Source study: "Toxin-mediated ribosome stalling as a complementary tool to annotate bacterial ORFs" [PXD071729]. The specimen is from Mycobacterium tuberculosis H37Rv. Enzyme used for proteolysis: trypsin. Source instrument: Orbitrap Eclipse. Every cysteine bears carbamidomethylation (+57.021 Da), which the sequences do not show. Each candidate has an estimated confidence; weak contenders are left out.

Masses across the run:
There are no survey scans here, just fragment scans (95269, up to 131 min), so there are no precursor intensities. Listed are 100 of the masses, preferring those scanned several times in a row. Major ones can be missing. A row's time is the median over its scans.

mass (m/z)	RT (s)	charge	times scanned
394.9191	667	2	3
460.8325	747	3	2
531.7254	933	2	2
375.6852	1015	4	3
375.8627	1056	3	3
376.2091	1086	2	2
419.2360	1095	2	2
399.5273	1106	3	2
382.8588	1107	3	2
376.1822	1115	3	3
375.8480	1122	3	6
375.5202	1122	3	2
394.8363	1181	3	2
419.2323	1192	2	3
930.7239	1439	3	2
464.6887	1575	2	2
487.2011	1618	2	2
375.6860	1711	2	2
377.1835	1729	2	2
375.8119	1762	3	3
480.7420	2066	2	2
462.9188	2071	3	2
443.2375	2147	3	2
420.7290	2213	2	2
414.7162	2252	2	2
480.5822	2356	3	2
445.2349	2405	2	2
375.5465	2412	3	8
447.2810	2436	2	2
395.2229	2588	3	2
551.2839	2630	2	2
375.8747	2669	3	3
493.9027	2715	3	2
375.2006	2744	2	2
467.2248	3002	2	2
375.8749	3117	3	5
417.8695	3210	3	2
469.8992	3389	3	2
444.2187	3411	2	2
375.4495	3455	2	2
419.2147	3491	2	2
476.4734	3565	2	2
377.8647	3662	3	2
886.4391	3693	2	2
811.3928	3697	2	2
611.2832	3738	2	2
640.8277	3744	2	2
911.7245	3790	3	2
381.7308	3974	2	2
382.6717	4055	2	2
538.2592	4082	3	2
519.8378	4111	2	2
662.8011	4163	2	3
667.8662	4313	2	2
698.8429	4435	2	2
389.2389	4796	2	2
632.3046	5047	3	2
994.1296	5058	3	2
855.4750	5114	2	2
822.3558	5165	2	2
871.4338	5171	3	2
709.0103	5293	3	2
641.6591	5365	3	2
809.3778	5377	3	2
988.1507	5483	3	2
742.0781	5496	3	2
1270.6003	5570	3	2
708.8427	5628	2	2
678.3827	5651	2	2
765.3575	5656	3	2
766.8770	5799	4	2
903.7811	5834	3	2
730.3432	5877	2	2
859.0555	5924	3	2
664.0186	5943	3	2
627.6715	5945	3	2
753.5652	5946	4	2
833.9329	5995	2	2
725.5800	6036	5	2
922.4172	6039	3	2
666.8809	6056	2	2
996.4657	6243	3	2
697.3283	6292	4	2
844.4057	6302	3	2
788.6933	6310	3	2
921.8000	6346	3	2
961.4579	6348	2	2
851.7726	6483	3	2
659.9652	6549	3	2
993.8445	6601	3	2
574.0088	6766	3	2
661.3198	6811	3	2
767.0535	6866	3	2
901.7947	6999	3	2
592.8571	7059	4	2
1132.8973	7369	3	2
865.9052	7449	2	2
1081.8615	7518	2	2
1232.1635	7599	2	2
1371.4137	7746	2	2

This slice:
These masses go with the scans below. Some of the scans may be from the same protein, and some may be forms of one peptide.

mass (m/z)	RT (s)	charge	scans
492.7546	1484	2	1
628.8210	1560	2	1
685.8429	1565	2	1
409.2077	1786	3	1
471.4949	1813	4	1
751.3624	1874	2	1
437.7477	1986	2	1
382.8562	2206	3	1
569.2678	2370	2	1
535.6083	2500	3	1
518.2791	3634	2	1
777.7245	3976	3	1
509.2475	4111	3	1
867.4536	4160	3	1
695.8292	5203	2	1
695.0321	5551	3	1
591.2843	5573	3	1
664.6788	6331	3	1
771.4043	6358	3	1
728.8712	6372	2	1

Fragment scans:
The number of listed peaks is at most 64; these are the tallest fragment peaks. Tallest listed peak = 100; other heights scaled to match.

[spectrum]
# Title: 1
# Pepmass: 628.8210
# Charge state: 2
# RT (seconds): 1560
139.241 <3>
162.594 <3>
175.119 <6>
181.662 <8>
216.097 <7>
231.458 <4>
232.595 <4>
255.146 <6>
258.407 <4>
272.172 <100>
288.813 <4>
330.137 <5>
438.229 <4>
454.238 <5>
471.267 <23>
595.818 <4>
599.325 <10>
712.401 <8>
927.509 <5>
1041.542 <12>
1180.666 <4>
Best hit: SQNSQIQPQAR
Reliability: 99%
Source protein: ATP-dependent Clp protease proteolytic subunit 2 (clpP2, P9WPC3)
Annotated peaks:
| m/z | ion |
|---|---|
| 175.119 | y1 |
| 216.097 | b2 |
| 330.137 | b3 |
| 454.238 | y4-NH3 |
| 471.267 | y4 |
| 599.325 | y5 |
| 1041.542 | y9 |

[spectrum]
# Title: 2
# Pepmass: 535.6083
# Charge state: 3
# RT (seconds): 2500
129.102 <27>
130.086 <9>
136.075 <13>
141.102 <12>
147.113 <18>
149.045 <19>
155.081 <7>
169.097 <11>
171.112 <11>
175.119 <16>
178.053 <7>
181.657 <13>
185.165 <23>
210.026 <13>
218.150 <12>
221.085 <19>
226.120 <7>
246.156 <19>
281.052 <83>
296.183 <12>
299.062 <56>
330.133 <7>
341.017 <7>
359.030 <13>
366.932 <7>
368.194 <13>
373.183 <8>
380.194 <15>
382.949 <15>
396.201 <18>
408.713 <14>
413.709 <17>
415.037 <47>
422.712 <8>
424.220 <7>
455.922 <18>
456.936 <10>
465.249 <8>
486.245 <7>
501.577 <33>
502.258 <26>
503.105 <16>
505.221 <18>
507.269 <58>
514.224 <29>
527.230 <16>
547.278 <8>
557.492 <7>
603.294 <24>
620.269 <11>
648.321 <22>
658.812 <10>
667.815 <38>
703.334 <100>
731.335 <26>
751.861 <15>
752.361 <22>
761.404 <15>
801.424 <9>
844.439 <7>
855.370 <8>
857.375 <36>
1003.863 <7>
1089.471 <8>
Best hit: DTDRDKILTAEEAK
Reliability: 90%
Source protein: ATP-dependent Clp protease proteolytic subunit 2 (clpP2, P9WPC3)
Annotated peaks:
| m/z | ion |
|---|---|
| 129.102 | y1-H2O |
| 130.086 | y1-NH3 |
| 147.113 | y1 |
| 218.150 | y2 |
| 413.709 | b7-H2O^2+ |
| 422.712 | b7^2+ |
| 547.278 | y5 |
| 648.321 | y6 |
| 703.334 | a6 |
| 731.335 | b6 |
| 761.404 | y7 |

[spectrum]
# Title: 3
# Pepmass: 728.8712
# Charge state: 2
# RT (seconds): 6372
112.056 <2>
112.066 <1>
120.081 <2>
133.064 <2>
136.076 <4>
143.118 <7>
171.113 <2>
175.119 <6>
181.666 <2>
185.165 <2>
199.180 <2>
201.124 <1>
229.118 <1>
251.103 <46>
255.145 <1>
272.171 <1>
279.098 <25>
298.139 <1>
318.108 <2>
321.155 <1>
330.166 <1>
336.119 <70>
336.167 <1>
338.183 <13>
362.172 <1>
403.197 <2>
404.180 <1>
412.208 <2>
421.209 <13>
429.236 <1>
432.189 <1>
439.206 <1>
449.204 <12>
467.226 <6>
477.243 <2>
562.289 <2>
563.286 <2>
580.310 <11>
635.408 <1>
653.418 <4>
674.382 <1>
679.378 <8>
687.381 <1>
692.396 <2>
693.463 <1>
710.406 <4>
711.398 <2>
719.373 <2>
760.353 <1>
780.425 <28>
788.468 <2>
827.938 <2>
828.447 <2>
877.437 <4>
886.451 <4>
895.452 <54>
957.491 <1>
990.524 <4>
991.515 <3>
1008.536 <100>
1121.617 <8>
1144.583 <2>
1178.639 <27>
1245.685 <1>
Best hit: DYGIIDTVLEYR
Reliability: 99%
Source protein: ATP-dependent Clp protease proteolytic subunit 2 (clpP2, P9WPC3)
Annotated peaks:
| m/z | ion |
|---|---|
| 136.076 | imm(Y) |
| 143.118 | int. GI-CO |
| 171.113 | int. GI |
| 175.119 | y1 |
| 201.124 | int. TV |
| 229.118 | int. ID |
| 251.103 | a2 |
| 279.098 | b2 |
| 318.108 | b3-H2O |
| 321.155 | y2-NH3 |
| 330.166 | int. IDT |
| 336.119 | b3 |
| 338.183 | y2 |
| 421.209 | a4 |
| 429.236 | int. IDTV |
| 449.204 | b4 |
| 467.226 | y3 |
| 562.289 | b5 |
| 563.286 | y4-NH3 |
| 580.310 | y4 |
| 679.378 | y5 |
| 760.353 | b7-H2O |
| 780.425 | y6 |
| 877.437 | b8 |
| 895.452 | y7 |
| 990.524 | b9 |
| 991.515 | y8-NH3 |
| 1008.536 | y8 |
| 1121.617 | y9 |
| 1178.639 | y10 |

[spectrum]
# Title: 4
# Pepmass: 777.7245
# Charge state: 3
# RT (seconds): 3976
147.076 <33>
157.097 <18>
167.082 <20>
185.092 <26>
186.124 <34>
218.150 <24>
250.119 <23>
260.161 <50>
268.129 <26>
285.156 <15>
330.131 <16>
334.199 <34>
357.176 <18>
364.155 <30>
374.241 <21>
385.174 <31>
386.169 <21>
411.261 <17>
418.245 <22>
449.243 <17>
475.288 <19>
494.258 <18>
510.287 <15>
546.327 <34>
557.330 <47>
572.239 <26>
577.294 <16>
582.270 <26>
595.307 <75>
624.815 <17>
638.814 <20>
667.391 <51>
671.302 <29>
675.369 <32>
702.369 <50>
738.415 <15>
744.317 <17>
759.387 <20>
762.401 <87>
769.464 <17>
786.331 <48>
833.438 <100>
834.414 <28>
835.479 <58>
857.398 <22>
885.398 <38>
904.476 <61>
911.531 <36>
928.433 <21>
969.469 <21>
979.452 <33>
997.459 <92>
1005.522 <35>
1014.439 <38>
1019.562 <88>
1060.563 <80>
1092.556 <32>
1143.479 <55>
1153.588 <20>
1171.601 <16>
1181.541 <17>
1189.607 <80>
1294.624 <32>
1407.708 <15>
Best hit: AEEASGAQLAPGTEPSPAPLGQPR
Reliability: 90%
Source protein: ESX-1 secretion-associated protein EspI (espI, P9WJC5)
Annotated peaks:
| m/z | ion |
|---|---|
| 330.131 | b3 |
| 334.199 | y6^2+ |
| 418.245 | y8^2+ |
| 510.287 | y10^2+ |
| 667.391 | y6 |
| 702.369 | y14^2+ |
| 744.317 | b8 |
| 835.479 | y8 |
| 857.398 | b9 |
| 928.433 | b10 |
| 1019.562 | y10 |
Another precursor seems to contribute: AAGADADVDVEEPSTAASEATGVAK/3 at m/z 778.03, with y2 218.150, y4 374.241, b5 386.169, y5 475.288, y6 546.327, b8 671.302, y7 675.369, y8 762.401, b9 786.331, y9 833.438, b10 885.398, y10 904.476, y11 1005.522, b11 1014.439, y12 1092.556, b12 1143.479, y13 1189.607

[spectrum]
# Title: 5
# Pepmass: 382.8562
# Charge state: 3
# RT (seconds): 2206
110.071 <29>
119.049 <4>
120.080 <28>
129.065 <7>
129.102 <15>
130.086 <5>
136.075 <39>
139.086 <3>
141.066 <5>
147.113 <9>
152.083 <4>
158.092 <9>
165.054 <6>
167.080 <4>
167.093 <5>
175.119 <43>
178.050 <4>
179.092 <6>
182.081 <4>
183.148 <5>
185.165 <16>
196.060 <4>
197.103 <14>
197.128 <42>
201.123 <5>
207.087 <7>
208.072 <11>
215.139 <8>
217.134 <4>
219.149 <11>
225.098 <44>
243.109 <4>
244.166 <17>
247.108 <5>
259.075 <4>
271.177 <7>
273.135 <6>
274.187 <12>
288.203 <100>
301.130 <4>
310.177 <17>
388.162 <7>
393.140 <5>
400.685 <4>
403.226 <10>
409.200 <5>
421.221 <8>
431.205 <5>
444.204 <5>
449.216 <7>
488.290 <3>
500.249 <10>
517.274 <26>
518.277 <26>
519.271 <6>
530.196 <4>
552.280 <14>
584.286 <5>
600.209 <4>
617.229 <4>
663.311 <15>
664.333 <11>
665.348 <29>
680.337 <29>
Best hit: ELSHYNDIR
Reliability: 99%
Source protein: ESX-1 secretion-associated protein EspI (espI, P9WJC5)
Annotated peaks:
| m/z | ion |
|---|---|
| 110.071 | imm(H) |
| 136.075 | imm(Y) |
| 158.092 | y1-NH3 |
| 175.119 | y1 |
| 197.103 | int. SH-CO |
| 201.123 | int. LS |
| 207.087 | int. SH-H2O |
| 215.139 | a2 |
| 225.098 | int. SH |
| 271.177 | y2-NH3 |
| 273.135 | y6^3+ |
| 288.203 | y2 |
| 301.130 | int. HY |
| 388.162 | int. SHY |
| 393.140 | int. YND |
| 400.685 | y6-NH3^2+ |
| 403.226 | y3 |
| 409.200 | y6^2+ |
| 444.204 | y7-NH3^2+ |
| 449.216 | b4-H2O |
| 500.249 | y4-NH3 |
| 517.274 | y4 |
| 530.196 | int. HYND |
| 663.311 | y5-NH3 |
| 680.337 | y5 |

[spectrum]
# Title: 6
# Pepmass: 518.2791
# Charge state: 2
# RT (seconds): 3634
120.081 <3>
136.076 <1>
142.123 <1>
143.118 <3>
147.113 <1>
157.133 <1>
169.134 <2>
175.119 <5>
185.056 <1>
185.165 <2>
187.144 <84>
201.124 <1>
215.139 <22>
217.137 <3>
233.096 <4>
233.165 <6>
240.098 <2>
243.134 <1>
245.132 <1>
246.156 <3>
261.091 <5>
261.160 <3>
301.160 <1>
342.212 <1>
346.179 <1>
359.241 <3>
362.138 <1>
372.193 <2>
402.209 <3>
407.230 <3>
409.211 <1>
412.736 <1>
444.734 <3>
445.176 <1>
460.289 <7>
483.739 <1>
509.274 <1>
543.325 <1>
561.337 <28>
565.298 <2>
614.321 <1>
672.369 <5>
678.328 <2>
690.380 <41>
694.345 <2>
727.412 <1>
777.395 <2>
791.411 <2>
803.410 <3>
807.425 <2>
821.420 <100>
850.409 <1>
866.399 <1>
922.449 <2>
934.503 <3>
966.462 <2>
Best hit: TLMETTLAR
Reliability: 99%
Source protein: ATP-dependent Clp protease proteolytic subunit 2 (clpP2, P9WPC3)
Annotated peaks:
| m/z | ion |
|---|---|
| 175.119 | y1 |
| 187.144 | a2 |
| 215.139 | b2 |
| 217.137 | int. LM-CO |
| 233.096 | int. ME-CO |
| 245.132 | int. LM |
| 246.156 | y2 |
| 261.091 | int. ME |
| 342.212 | y3-NH3 |
| 346.179 | b3 |
| 359.241 | y3 |
| 362.138 | int. MET |
| 402.209 | y7-H2O^2+ |
| 460.289 | y4 |
| 509.274 | precursor-H2O^2+ |
| 543.325 | y5-H2O |
| 561.337 | y5 |
| 672.369 | y6-H2O |
| 690.380 | y6 |
| 803.410 | y7-H2O |
| 821.420 | y7 |
| 934.503 | y8 |
Another precursor seems to contribute: LDLEGTPYK/2 at m/z 518.27, with y1 147.113, y3 407.230, y5 565.298, y6 694.345, y7 807.425, y8 922.449

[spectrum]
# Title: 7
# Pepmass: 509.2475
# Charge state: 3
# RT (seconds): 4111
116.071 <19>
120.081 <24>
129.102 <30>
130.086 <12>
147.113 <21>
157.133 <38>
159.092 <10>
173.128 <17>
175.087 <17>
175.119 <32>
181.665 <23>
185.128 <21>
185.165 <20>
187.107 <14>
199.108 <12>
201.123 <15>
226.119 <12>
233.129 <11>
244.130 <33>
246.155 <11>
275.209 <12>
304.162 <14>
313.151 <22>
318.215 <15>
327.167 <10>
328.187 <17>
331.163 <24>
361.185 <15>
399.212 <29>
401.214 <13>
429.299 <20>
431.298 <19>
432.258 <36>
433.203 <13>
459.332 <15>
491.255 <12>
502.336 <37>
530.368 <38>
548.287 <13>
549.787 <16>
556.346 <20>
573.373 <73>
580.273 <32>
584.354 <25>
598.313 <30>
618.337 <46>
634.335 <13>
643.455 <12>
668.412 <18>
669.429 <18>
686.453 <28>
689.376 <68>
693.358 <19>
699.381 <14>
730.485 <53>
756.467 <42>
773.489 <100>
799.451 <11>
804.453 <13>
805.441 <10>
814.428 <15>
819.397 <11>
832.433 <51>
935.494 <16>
Best hit: ESNPYNKLFEER
Reliability: 90%
Source protein: ATP-dependent Clp protease proteolytic subunit 2 (clpP2, P9WPC3)
Annotated peaks:
| m/z | ion |
|---|---|
| 120.081 | imm(F) |
| 175.119 | y1 |
| 304.162 | y2 |
| 433.203 | y3 |
| 549.787 | y8^2+ |
| 580.273 | y4 |
| 598.313 | y9^2+ |
| 693.358 | y5 |
| 935.494 | y7 |

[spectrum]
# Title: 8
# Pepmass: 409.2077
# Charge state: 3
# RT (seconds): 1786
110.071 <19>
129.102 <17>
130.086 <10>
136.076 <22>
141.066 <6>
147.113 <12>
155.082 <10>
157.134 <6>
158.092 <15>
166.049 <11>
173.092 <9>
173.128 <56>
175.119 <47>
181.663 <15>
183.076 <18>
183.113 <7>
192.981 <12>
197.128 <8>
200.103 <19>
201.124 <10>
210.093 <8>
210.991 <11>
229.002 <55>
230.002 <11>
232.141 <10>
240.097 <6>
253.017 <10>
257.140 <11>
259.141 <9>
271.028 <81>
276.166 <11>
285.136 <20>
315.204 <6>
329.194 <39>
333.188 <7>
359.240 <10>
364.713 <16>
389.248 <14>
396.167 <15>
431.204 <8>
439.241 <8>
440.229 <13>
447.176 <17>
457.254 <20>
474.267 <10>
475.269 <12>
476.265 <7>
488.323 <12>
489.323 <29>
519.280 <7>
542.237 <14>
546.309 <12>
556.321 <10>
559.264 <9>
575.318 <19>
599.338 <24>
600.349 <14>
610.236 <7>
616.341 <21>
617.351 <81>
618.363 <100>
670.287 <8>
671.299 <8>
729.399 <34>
Best hit: HFEQQVQPGR
Reliability: 99%
Source protein: ESX-1 secretion-associated protein EspI (espI, P9WJC5)
Annotated peaks:
| m/z | ion |
|---|---|
| 110.071 | imm(H) |
| 158.092 | y1-NH3 |
| 175.119 | y1 |
| 232.141 | y2 |
| 257.140 | a2 |
| 285.136 | b2 |
| 329.194 | y3 |
| 396.167 | b3-H2O |
| 439.241 | y4-H2O |
| 440.229 | y4-NH3 |
| 457.254 | y4 |
| 542.237 | b4 |
| 556.321 | y5 |

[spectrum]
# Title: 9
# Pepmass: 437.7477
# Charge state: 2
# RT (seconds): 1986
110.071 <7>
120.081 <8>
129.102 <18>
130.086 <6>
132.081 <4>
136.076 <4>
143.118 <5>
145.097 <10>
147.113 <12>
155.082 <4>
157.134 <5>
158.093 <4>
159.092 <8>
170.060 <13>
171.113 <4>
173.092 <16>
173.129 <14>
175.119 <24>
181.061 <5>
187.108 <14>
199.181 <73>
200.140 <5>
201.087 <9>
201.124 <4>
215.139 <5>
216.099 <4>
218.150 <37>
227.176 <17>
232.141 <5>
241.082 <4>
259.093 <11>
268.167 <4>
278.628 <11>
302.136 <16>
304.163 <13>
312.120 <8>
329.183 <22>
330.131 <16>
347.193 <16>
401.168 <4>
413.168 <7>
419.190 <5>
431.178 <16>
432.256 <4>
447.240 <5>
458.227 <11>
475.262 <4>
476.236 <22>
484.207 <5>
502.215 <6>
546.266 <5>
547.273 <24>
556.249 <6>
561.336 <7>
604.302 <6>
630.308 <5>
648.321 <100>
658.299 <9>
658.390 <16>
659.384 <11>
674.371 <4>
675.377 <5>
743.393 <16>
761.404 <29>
Relative to scan 2, the neutral mass is about 730.32 Da lighter. Shared peaks include scan 2's y1, y2, y5, y6 and y7.
Best hit: ILTAEEAK
Reliability: 99%
Source protein: ATP-dependent Clp protease proteolytic subunit 2 (clpP2, P9WPC3)
Annotated peaks:
| m/z | ion |
|---|---|
| 129.102 | y1-H2O |
| 130.086 | y1-NH3 |
| 145.097 | int. TA-CO |
| 147.113 | y1 |
| 155.082 | int. TA-H2O |
| 173.092 | int. TA |
| 199.181 | a2 |
| 200.140 | y2-H2O |
| 201.087 | int. AE |
| 201.124 | y2-NH3 |
| 215.139 | int. LT |
| 218.150 | y2 |
| 227.176 | b2 |
| 241.082 | int. EE-H2O |
| 259.093 | int. EE |
| 302.136 | int. TAE |
| 312.120 | int. AEE-H2O |
| 329.183 | y3-H2O |
| 330.131 | int. AEE |
| 347.193 | y3 |
| 401.168 | int. AEEA |
| 431.178 | int. TAEE |
| 458.227 | y4-H2O |
| 476.236 | y4 |
| 547.273 | y5 |
| 630.308 | y6-H2O |
| 648.321 | y6 |
| 743.393 | y7-H2O |
| 761.404 | y7 |

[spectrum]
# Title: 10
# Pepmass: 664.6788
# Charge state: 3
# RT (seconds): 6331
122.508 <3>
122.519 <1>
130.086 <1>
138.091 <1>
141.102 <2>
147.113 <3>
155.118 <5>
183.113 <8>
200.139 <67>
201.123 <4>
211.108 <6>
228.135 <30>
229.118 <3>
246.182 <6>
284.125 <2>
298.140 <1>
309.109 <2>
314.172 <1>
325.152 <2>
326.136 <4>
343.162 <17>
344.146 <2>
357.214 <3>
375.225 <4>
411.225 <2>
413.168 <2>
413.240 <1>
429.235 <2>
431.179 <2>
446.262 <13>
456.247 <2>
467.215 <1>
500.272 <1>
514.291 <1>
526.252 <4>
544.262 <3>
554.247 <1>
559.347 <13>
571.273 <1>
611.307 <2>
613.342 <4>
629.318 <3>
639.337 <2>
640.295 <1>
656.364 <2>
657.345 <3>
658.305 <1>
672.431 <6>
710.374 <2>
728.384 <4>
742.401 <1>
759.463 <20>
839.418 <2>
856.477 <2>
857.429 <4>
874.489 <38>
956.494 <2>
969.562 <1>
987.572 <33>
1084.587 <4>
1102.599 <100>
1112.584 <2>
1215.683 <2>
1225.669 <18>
Best hit: not identified
Several fragments fit a peptide of similar m/z: NLDLDSIIAEVK/2 at m/z 665.37, with y1 147.113, b2 228.135, y2 246.182, b3 343.162, y3 375.225, y4 446.262, b4 456.247, y5 559.347, b5 571.273, b6 658.305, y6 672.431, y7 759.463, y8 874.489, y9 987.572, y10 1102.599, y11 1215.683

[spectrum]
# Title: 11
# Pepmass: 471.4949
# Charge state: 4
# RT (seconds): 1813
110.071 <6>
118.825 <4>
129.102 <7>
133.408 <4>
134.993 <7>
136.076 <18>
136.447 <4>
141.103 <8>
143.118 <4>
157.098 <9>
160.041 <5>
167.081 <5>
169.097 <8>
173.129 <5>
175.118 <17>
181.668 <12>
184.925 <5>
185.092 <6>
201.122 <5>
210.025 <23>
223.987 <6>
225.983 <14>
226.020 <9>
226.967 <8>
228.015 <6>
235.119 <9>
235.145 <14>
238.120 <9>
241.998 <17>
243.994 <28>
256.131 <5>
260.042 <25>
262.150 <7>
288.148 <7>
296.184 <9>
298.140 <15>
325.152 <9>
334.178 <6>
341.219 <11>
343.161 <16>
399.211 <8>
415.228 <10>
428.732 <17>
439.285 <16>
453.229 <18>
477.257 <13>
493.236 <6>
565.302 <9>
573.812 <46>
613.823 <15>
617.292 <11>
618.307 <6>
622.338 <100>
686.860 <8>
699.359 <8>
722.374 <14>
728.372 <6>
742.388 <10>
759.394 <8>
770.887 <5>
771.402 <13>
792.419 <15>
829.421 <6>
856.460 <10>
Best hit: PSASPAEPPTRPAPQHSR
Reliability: 99%
Source protein: ESX-1 secretion-associated protein EspI (espI, P9WJC5)
Annotated peaks:
| m/z | ion |
|---|---|
| 110.071 | imm(H) |
| 141.103 | int. PA-CO |
| 157.098 | a2 |
| 167.081 | b2-H2O |
| 169.097 | int. PA |
| 175.118 | y1 |
| 185.092 | b2 |
| 238.120 | b3-H2O |
| 256.131 | b3 |
| 262.150 | y2 |
| 298.140 | int. PAE |
| 325.152 | b4-H2O |
| 343.161 | b4 |
| 399.211 | y3 |
| 415.228 | y11^3+ |
| 493.236 | b6-H2O |
| 565.302 | y10-NH3^2+ |
| 573.812 | y10^2+ |
| 613.823 | y11-NH3^2+ |
| 622.338 | y11^2+ |
| 686.860 | y12^2+ |
| 722.374 | y13^2+ |
| 792.419 | y7 |

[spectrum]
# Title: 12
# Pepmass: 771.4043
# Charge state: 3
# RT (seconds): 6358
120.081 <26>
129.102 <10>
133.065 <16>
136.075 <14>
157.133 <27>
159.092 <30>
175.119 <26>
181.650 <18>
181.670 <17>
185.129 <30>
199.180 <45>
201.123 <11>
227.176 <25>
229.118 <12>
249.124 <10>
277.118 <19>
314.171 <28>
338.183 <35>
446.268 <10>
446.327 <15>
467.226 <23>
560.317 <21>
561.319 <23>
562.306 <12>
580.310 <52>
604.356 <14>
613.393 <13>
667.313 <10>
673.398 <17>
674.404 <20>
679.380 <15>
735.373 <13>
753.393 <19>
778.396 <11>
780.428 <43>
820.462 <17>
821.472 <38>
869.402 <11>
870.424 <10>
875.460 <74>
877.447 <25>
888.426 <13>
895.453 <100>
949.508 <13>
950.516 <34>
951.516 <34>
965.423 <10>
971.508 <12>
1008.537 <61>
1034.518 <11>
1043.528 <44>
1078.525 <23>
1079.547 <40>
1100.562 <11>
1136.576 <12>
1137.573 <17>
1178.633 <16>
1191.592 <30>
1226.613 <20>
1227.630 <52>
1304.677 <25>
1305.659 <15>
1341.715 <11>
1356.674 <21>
Compared with scan 3, this peptide measures about 855.46 Da heavier. Shared peaks include scan 3's y2, y3, y4, y5, y6, y7, y8 and y10. Shifted by that mass: scan 3's b3 to 1191.592 (b11 here), b4 to 1304.677 (b12 here).
Best hit: ILTAEEAKDYGIIDTVLEYR
Reliability: 99%
Source protein: ATP-dependent Clp protease proteolytic subunit 2 (clpP2, P9WPC3)
Annotated peaks:
| m/z | ion |
|---|---|
| 136.075 | imm(Y) |
| 175.119 | y1 |
| 199.180 | a2 |
| 201.123 | int. TV |
| 227.176 | b2 |
| 229.118 | int. ID |
| 338.183 | y2 |
| 467.226 | y3 |
| 561.319 | y9^2+ |
| 562.306 | y4-H2O |
| 580.310 | y4 |
| 679.380 | y5 |
| 780.428 | y6 |
| 877.447 | y7-H2O |
| 895.453 | y7 |
| 971.508 | b9 |
| 1008.537 | y8 |
| 1034.518 | y18-H2O^2+ |
| 1043.528 | y18^2+ |
| 1178.633 | y10 |
| 1191.592 | b11 |
| 1304.677 | b12 |
| 1341.715 | y11 |
Another precursor seems to contribute: LAEFEEFLNGTLR/2 at m/z 769.90, with b2 185.129, b3 314.171, y5 560.317, y6 673.398, y8 949.508

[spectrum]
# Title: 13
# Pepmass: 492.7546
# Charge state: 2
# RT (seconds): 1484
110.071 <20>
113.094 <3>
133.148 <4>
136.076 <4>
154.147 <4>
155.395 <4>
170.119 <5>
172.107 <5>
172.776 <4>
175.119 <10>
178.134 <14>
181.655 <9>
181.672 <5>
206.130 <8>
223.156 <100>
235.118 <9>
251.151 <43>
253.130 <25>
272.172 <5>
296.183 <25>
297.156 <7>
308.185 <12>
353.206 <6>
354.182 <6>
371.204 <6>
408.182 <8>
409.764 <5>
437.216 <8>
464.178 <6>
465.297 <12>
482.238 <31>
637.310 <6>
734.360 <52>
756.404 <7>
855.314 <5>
Best hit: no reliable match

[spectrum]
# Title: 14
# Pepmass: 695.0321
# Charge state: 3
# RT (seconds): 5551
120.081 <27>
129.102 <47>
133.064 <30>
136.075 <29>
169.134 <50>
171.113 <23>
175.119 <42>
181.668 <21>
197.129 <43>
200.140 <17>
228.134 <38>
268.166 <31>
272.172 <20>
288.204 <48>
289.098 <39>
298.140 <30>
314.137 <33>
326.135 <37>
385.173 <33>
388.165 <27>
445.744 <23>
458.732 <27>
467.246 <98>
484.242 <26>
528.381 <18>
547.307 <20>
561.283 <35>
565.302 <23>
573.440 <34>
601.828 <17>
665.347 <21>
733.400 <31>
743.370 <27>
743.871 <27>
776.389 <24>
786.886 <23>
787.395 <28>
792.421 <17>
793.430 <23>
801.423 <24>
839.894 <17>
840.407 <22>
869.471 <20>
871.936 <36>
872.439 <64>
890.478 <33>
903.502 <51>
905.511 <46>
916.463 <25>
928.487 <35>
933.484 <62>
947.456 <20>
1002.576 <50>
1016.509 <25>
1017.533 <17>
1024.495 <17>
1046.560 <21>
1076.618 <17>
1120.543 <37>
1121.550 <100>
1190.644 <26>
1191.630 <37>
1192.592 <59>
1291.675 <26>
Best hit: INLGLSPDEKYELDLHAR
Reliability: 90%
Source protein: ESX-1 secretion-associated protein EspI (espI, P9WJC5)
Annotated peaks:
| m/z | ion |
|---|---|
| 136.075 | imm(Y) |
| 175.119 | y1 |
| 200.140 | a2 |
| 228.134 | b2 |
| 743.370 | y12^2+ |
| 743.871 | y12^2+ 13C |
| 786.886 | y13^2+ |
| 787.395 | y13^2+ 13C |
| 792.421 | b8-H2O |
| 871.936 | y15^2+ |
| 872.439 | y15^2+ 13C |
| 928.487 | y16^2+ |
| 1016.509 | y8 |

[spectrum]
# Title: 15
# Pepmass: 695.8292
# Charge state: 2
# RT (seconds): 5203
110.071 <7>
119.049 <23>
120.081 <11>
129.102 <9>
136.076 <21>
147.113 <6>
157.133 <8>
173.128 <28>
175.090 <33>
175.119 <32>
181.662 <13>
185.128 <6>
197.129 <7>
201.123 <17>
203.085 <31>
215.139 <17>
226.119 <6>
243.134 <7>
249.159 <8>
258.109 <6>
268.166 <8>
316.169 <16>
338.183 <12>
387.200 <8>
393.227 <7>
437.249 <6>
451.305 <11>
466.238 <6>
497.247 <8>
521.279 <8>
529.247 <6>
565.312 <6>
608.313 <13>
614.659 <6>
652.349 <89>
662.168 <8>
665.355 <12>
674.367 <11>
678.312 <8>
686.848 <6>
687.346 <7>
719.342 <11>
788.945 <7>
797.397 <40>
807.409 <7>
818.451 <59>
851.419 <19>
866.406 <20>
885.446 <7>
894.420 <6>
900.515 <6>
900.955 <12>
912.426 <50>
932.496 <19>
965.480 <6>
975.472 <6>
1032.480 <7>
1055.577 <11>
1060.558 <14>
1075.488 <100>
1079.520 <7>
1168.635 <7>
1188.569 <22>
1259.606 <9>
Best hit: MAIYDTMQYVR
Reliability: 99%
Source protein: ATP-dependent Clp protease proteolytic subunit 2 (clpP2, P9WPC3)
Annotated peaks:
| m/z | ion |
|---|---|
| 136.076 | imm(Y) |
| 175.090 | a2 |
| 175.119 | y1 |
| 203.085 | b2 |
| 316.169 | b3 |
| 437.249 | y3 |
| 529.247 | y8-H2O^2+ |
| 565.312 | y4 |
| 797.397 | y6 |
| 894.420 | y7-H2O |
| 912.426 | y7 |
| 1075.488 | y8 |
| 1188.569 | y9 |
| 1259.606 | y10 |

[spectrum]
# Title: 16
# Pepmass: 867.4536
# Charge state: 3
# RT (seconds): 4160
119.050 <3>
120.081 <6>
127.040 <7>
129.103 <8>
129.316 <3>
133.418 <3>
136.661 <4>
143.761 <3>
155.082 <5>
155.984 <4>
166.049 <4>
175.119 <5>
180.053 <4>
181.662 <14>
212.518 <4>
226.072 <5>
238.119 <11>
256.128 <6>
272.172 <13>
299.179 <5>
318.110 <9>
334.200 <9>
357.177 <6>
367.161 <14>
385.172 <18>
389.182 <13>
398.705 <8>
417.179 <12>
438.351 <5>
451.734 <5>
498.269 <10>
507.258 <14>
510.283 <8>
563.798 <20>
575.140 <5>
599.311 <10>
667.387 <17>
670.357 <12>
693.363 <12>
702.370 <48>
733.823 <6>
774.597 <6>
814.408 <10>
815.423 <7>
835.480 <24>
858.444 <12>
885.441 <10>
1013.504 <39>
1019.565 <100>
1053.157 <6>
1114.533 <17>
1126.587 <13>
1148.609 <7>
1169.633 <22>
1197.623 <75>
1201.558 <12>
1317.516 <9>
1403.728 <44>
Compared with scan 4, the neutral mass is about 269.19 Da heavier. Shared peaks include scan 4's y6, y6^2+, y8, y10, y10^2+ and y14^2+. Shifted by that mass: scan 4's b3 to 599.311 (b5 here), b8 to 1013.504 (b10 here), b9 to 1126.587 (b11 here), b10 to 1197.623 (b12 here).
Best hit: LRAEEASGAQLAPGTEPSPAPLGQPR
Reliability: 99%
Source protein: ESX-1 secretion-associated protein EspI (espI, P9WJC5)
Annotated peaks:
| m/z | ion |
|---|---|
| 155.082 | int. PG |
| 175.119 | y1 |
| 238.119 | int. PGT-H2O |
| 256.128 | int. PGT |
| 272.172 | y2 |
| 334.200 | y6^2+ |
| 385.172 | int. PGTE |
| 398.705 | b8-H2O^2+ |
| 507.258 | b10^2+ |
| 510.283 | y10^2+ |
| 563.798 | b11^2+ |
| 599.311 | b5 |
| 667.387 | y6 |
| 670.357 | b6 |
| 693.363 | y14-H2O^2+ |
| 702.370 | y14^2+ |
| 814.408 | b8 |
| 835.480 | y8 |
| 885.441 | b9 |
| 1013.504 | b10 |
| 1019.565 | y10 |
| 1126.587 | b11 |
| 1148.609 | y11 |
| 1169.633 | a12 |
| 1197.623 | b12 |
| 1403.728 | y14 |

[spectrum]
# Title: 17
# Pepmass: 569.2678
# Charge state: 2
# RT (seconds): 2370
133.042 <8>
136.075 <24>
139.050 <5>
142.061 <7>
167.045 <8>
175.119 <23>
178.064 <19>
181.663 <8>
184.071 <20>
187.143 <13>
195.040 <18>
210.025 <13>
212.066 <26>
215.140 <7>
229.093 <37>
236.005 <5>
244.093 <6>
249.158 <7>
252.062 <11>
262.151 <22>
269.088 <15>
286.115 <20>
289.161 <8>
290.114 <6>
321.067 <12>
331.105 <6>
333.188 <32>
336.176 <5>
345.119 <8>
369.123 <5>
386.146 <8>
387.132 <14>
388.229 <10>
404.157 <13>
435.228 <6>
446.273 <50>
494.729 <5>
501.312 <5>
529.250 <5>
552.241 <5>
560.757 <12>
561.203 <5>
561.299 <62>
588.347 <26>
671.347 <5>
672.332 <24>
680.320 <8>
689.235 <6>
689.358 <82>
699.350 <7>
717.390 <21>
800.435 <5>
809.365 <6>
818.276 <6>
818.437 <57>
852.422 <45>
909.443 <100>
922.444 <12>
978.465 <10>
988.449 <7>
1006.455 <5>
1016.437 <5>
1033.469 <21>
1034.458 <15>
Best hit: NNGYQDLASR
Reliability: 99%
Source protein: ESX-1 secretion-associated protein EspI (espI, P9WJC5)
Annotated peaks:
| m/z | ion |
|---|---|
| 136.075 | imm(Y) |
| 175.119 | y1 |
| 212.066 | b2-NH3 |
| 229.093 | b2 |
| 244.093 | int. QD |
| 262.151 | y2 |
| 269.088 | b3-NH3 |
| 286.115 | b3 |
| 333.188 | y3 |
| 336.176 | y6-H2O^2+ |
| 446.273 | y4 |
| 560.757 | precursor-NH3^2+ |
| 561.299 | y5 |
| 671.347 | y6-H2O |
| 672.332 | y6-NH3 |
| 689.358 | y6 |
| 852.422 | y7 |
| 909.443 | y8 |
| 1006.455 | y9-NH3 |
Another precursor seems to contribute: CCTESLVNR/2 at m/z 569.75, with y2 289.161, b2 321.067, y3 388.229, y4 501.312, y5 588.347, y6 717.390, y7 818.437, y8 978.465

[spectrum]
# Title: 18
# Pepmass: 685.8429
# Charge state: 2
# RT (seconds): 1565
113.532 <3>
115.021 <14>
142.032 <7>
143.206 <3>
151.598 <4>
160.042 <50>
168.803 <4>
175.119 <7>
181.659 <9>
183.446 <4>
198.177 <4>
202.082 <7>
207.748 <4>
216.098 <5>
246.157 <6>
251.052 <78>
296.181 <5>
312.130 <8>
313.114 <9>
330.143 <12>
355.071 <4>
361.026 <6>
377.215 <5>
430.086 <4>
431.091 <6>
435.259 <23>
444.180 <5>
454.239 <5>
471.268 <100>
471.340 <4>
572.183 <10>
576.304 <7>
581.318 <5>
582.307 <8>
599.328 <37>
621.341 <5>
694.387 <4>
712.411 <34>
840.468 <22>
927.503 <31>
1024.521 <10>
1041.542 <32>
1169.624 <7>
Against scan 1, the neutral mass is about 114.04 Da heavier. Shared peaks include that scan's y1, y4, y5 and y9. Shifted by that mass: that scan's b2 to 330.143 (b3 here), b3 to 444.180 (b4 here).
Best hit: NSQNSQIQPQAR
Reliability: 99%
Source protein: ATP-dependent Clp protease proteolytic subunit 2 (clpP2, P9WPC3)
Annotated peaks:
| m/z | ion |
|---|---|
| 175.119 | y1 |
| 202.082 | b2 |
| 216.098 | int. SQ |
| 246.157 | y2 |
| 312.130 | b3-H2O |
| 313.114 | b3-NH3 |
| 330.143 | b3 |
| 444.180 | b4 |
| 454.239 | y4-NH3 |
| 471.268 | y4 |
| 576.304 | y10-H2O^2+ |
| 582.307 | y5-NH3 |
| 599.328 | y5 |
| 712.411 | y6 |
| 840.468 | y7 |
| 927.503 | y8 |
| 1024.521 | y9-NH3 |
| 1041.542 | y9 |

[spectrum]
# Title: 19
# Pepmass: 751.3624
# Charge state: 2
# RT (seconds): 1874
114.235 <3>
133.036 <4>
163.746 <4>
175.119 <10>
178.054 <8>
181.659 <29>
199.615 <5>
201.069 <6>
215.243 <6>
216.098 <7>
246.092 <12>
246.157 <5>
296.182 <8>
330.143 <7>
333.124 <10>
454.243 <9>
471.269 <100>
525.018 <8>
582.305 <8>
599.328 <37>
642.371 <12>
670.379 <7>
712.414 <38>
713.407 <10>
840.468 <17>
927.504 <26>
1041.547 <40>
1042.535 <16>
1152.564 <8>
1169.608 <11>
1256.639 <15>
Relative to scan 18, the neutral mass is about 131.04 Da heavier. Recurring here: that scan's y1, y2, y4, y5, y6, y7, y8 and y9. Moved by the same mass: that scan's b2 to 333.124 (b3 here).
Best hit: MNSQNSQIQPQAR
Reliability: 99%
Source protein: ATP-dependent Clp protease proteolytic subunit 2 (clpP2, P9WPC3)
Annotated peaks:
| m/z | ion |
|---|---|
| 175.119 | y1 |
| 216.098 | int. SQ |
| 246.092 | b2 |
| 246.157 | y2 |
| 330.143 | int. NSQ |
| 333.124 | b3 |
| 454.243 | y4-NH3 |
| 471.269 | y4 |
| 582.305 | y5-NH3 |
| 599.328 | y5 |
| 712.414 | y6 |
| 840.468 | y7 |
| 927.504 | y8 |
| 1041.547 | y9 |
| 1169.608 | y10 |
| 1256.639 | y11 |

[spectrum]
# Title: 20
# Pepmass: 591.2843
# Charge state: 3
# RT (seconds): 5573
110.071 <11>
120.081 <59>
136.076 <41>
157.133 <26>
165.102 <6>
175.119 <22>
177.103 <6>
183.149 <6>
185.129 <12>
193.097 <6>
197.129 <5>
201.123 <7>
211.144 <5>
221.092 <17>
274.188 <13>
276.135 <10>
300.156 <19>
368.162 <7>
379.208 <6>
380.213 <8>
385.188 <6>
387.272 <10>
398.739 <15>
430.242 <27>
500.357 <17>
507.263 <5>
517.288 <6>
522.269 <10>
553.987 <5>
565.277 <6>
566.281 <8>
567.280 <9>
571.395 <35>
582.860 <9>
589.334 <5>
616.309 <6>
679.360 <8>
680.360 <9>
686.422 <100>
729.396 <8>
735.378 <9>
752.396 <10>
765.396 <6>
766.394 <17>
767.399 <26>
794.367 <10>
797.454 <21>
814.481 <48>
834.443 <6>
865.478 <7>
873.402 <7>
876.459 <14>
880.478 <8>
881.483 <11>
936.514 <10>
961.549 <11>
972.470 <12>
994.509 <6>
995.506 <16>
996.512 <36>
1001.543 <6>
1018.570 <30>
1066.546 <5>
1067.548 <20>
Best hit: ALSDADWHFIADPASR
Reliability: 90%
Source protein: ESX-1 secretion-associated protein EspI (espI, P9WJC5)
Annotated peaks:
| m/z | ion |
|---|---|
| 110.071 | imm(H) |
| 120.081 | imm(F) |
| 157.133 | a2 |
| 175.119 | y1 |
| 185.129 | b2 |
| 300.156 | int. IAD |
| 430.242 | y4 |
| 507.263 | y9^2+ |
| 616.309 | y6 |
| 729.396 | y7 |
| 794.367 | y14^2+ |
| 876.459 | y8 |
| 995.506 | y9-H2O |

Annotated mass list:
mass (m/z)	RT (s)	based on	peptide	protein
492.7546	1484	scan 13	no label	-
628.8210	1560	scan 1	SQNSQIQPQAR	clpP2
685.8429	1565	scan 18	NSQNSQIQPQAR	clpP2
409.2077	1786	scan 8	HFEQQVQPGR	espI
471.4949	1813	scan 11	PSASPAEPPTRPAPQHSR	espI
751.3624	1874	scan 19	MNSQNSQIQPQAR	clpP2
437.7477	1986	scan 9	ILTAEEAK	clpP2
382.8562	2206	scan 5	ELSHYNDIR	espI
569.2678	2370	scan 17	NNGYQDLASR	espI
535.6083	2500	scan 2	DTDRDKILTAEEAK	clpP2
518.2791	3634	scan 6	TLMETTLAR	clpP2
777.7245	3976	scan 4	AEEASGAQLAPGTEPSPAPLGQPR	espI
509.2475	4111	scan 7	ESNPYNKLFEER	clpP2
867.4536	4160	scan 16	LRAEEASGAQLAPGTEPSPAPLGQPR	espI
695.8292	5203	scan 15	MAIYDTMQYVR	clpP2
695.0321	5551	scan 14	INLGLSPDEKYELDLHAR	espI
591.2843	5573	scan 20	ALSDADWHFIADPASR	espI
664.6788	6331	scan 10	no label	-
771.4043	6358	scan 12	ILTAEEAKDYGIIDTVLEYR	clpP2
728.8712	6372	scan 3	DYGIIDTVLEYR	clpP2

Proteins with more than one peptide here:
- Scans 1, 2, 3, 6, 7, 9, 12, 15, 18 and 19: 10 peptides of ATP-dependent Clp protease proteolytic subunit 2 (clpP2, P9WPC3). These scans cover residues 1-13, 29-40, 87-97, 162-170 and 182-207 of its 214 residues.
- Scans 4, 5, 8, 11, 14, 16, 17 and 20: 8 peptides of ESX-1 secretion-associated protein EspI (espI, P9WJC5). These scans cover residues 207-224, 253-278, 391-408, 481-489, 513-528, 579-588 and 611-620 of its 666 residues.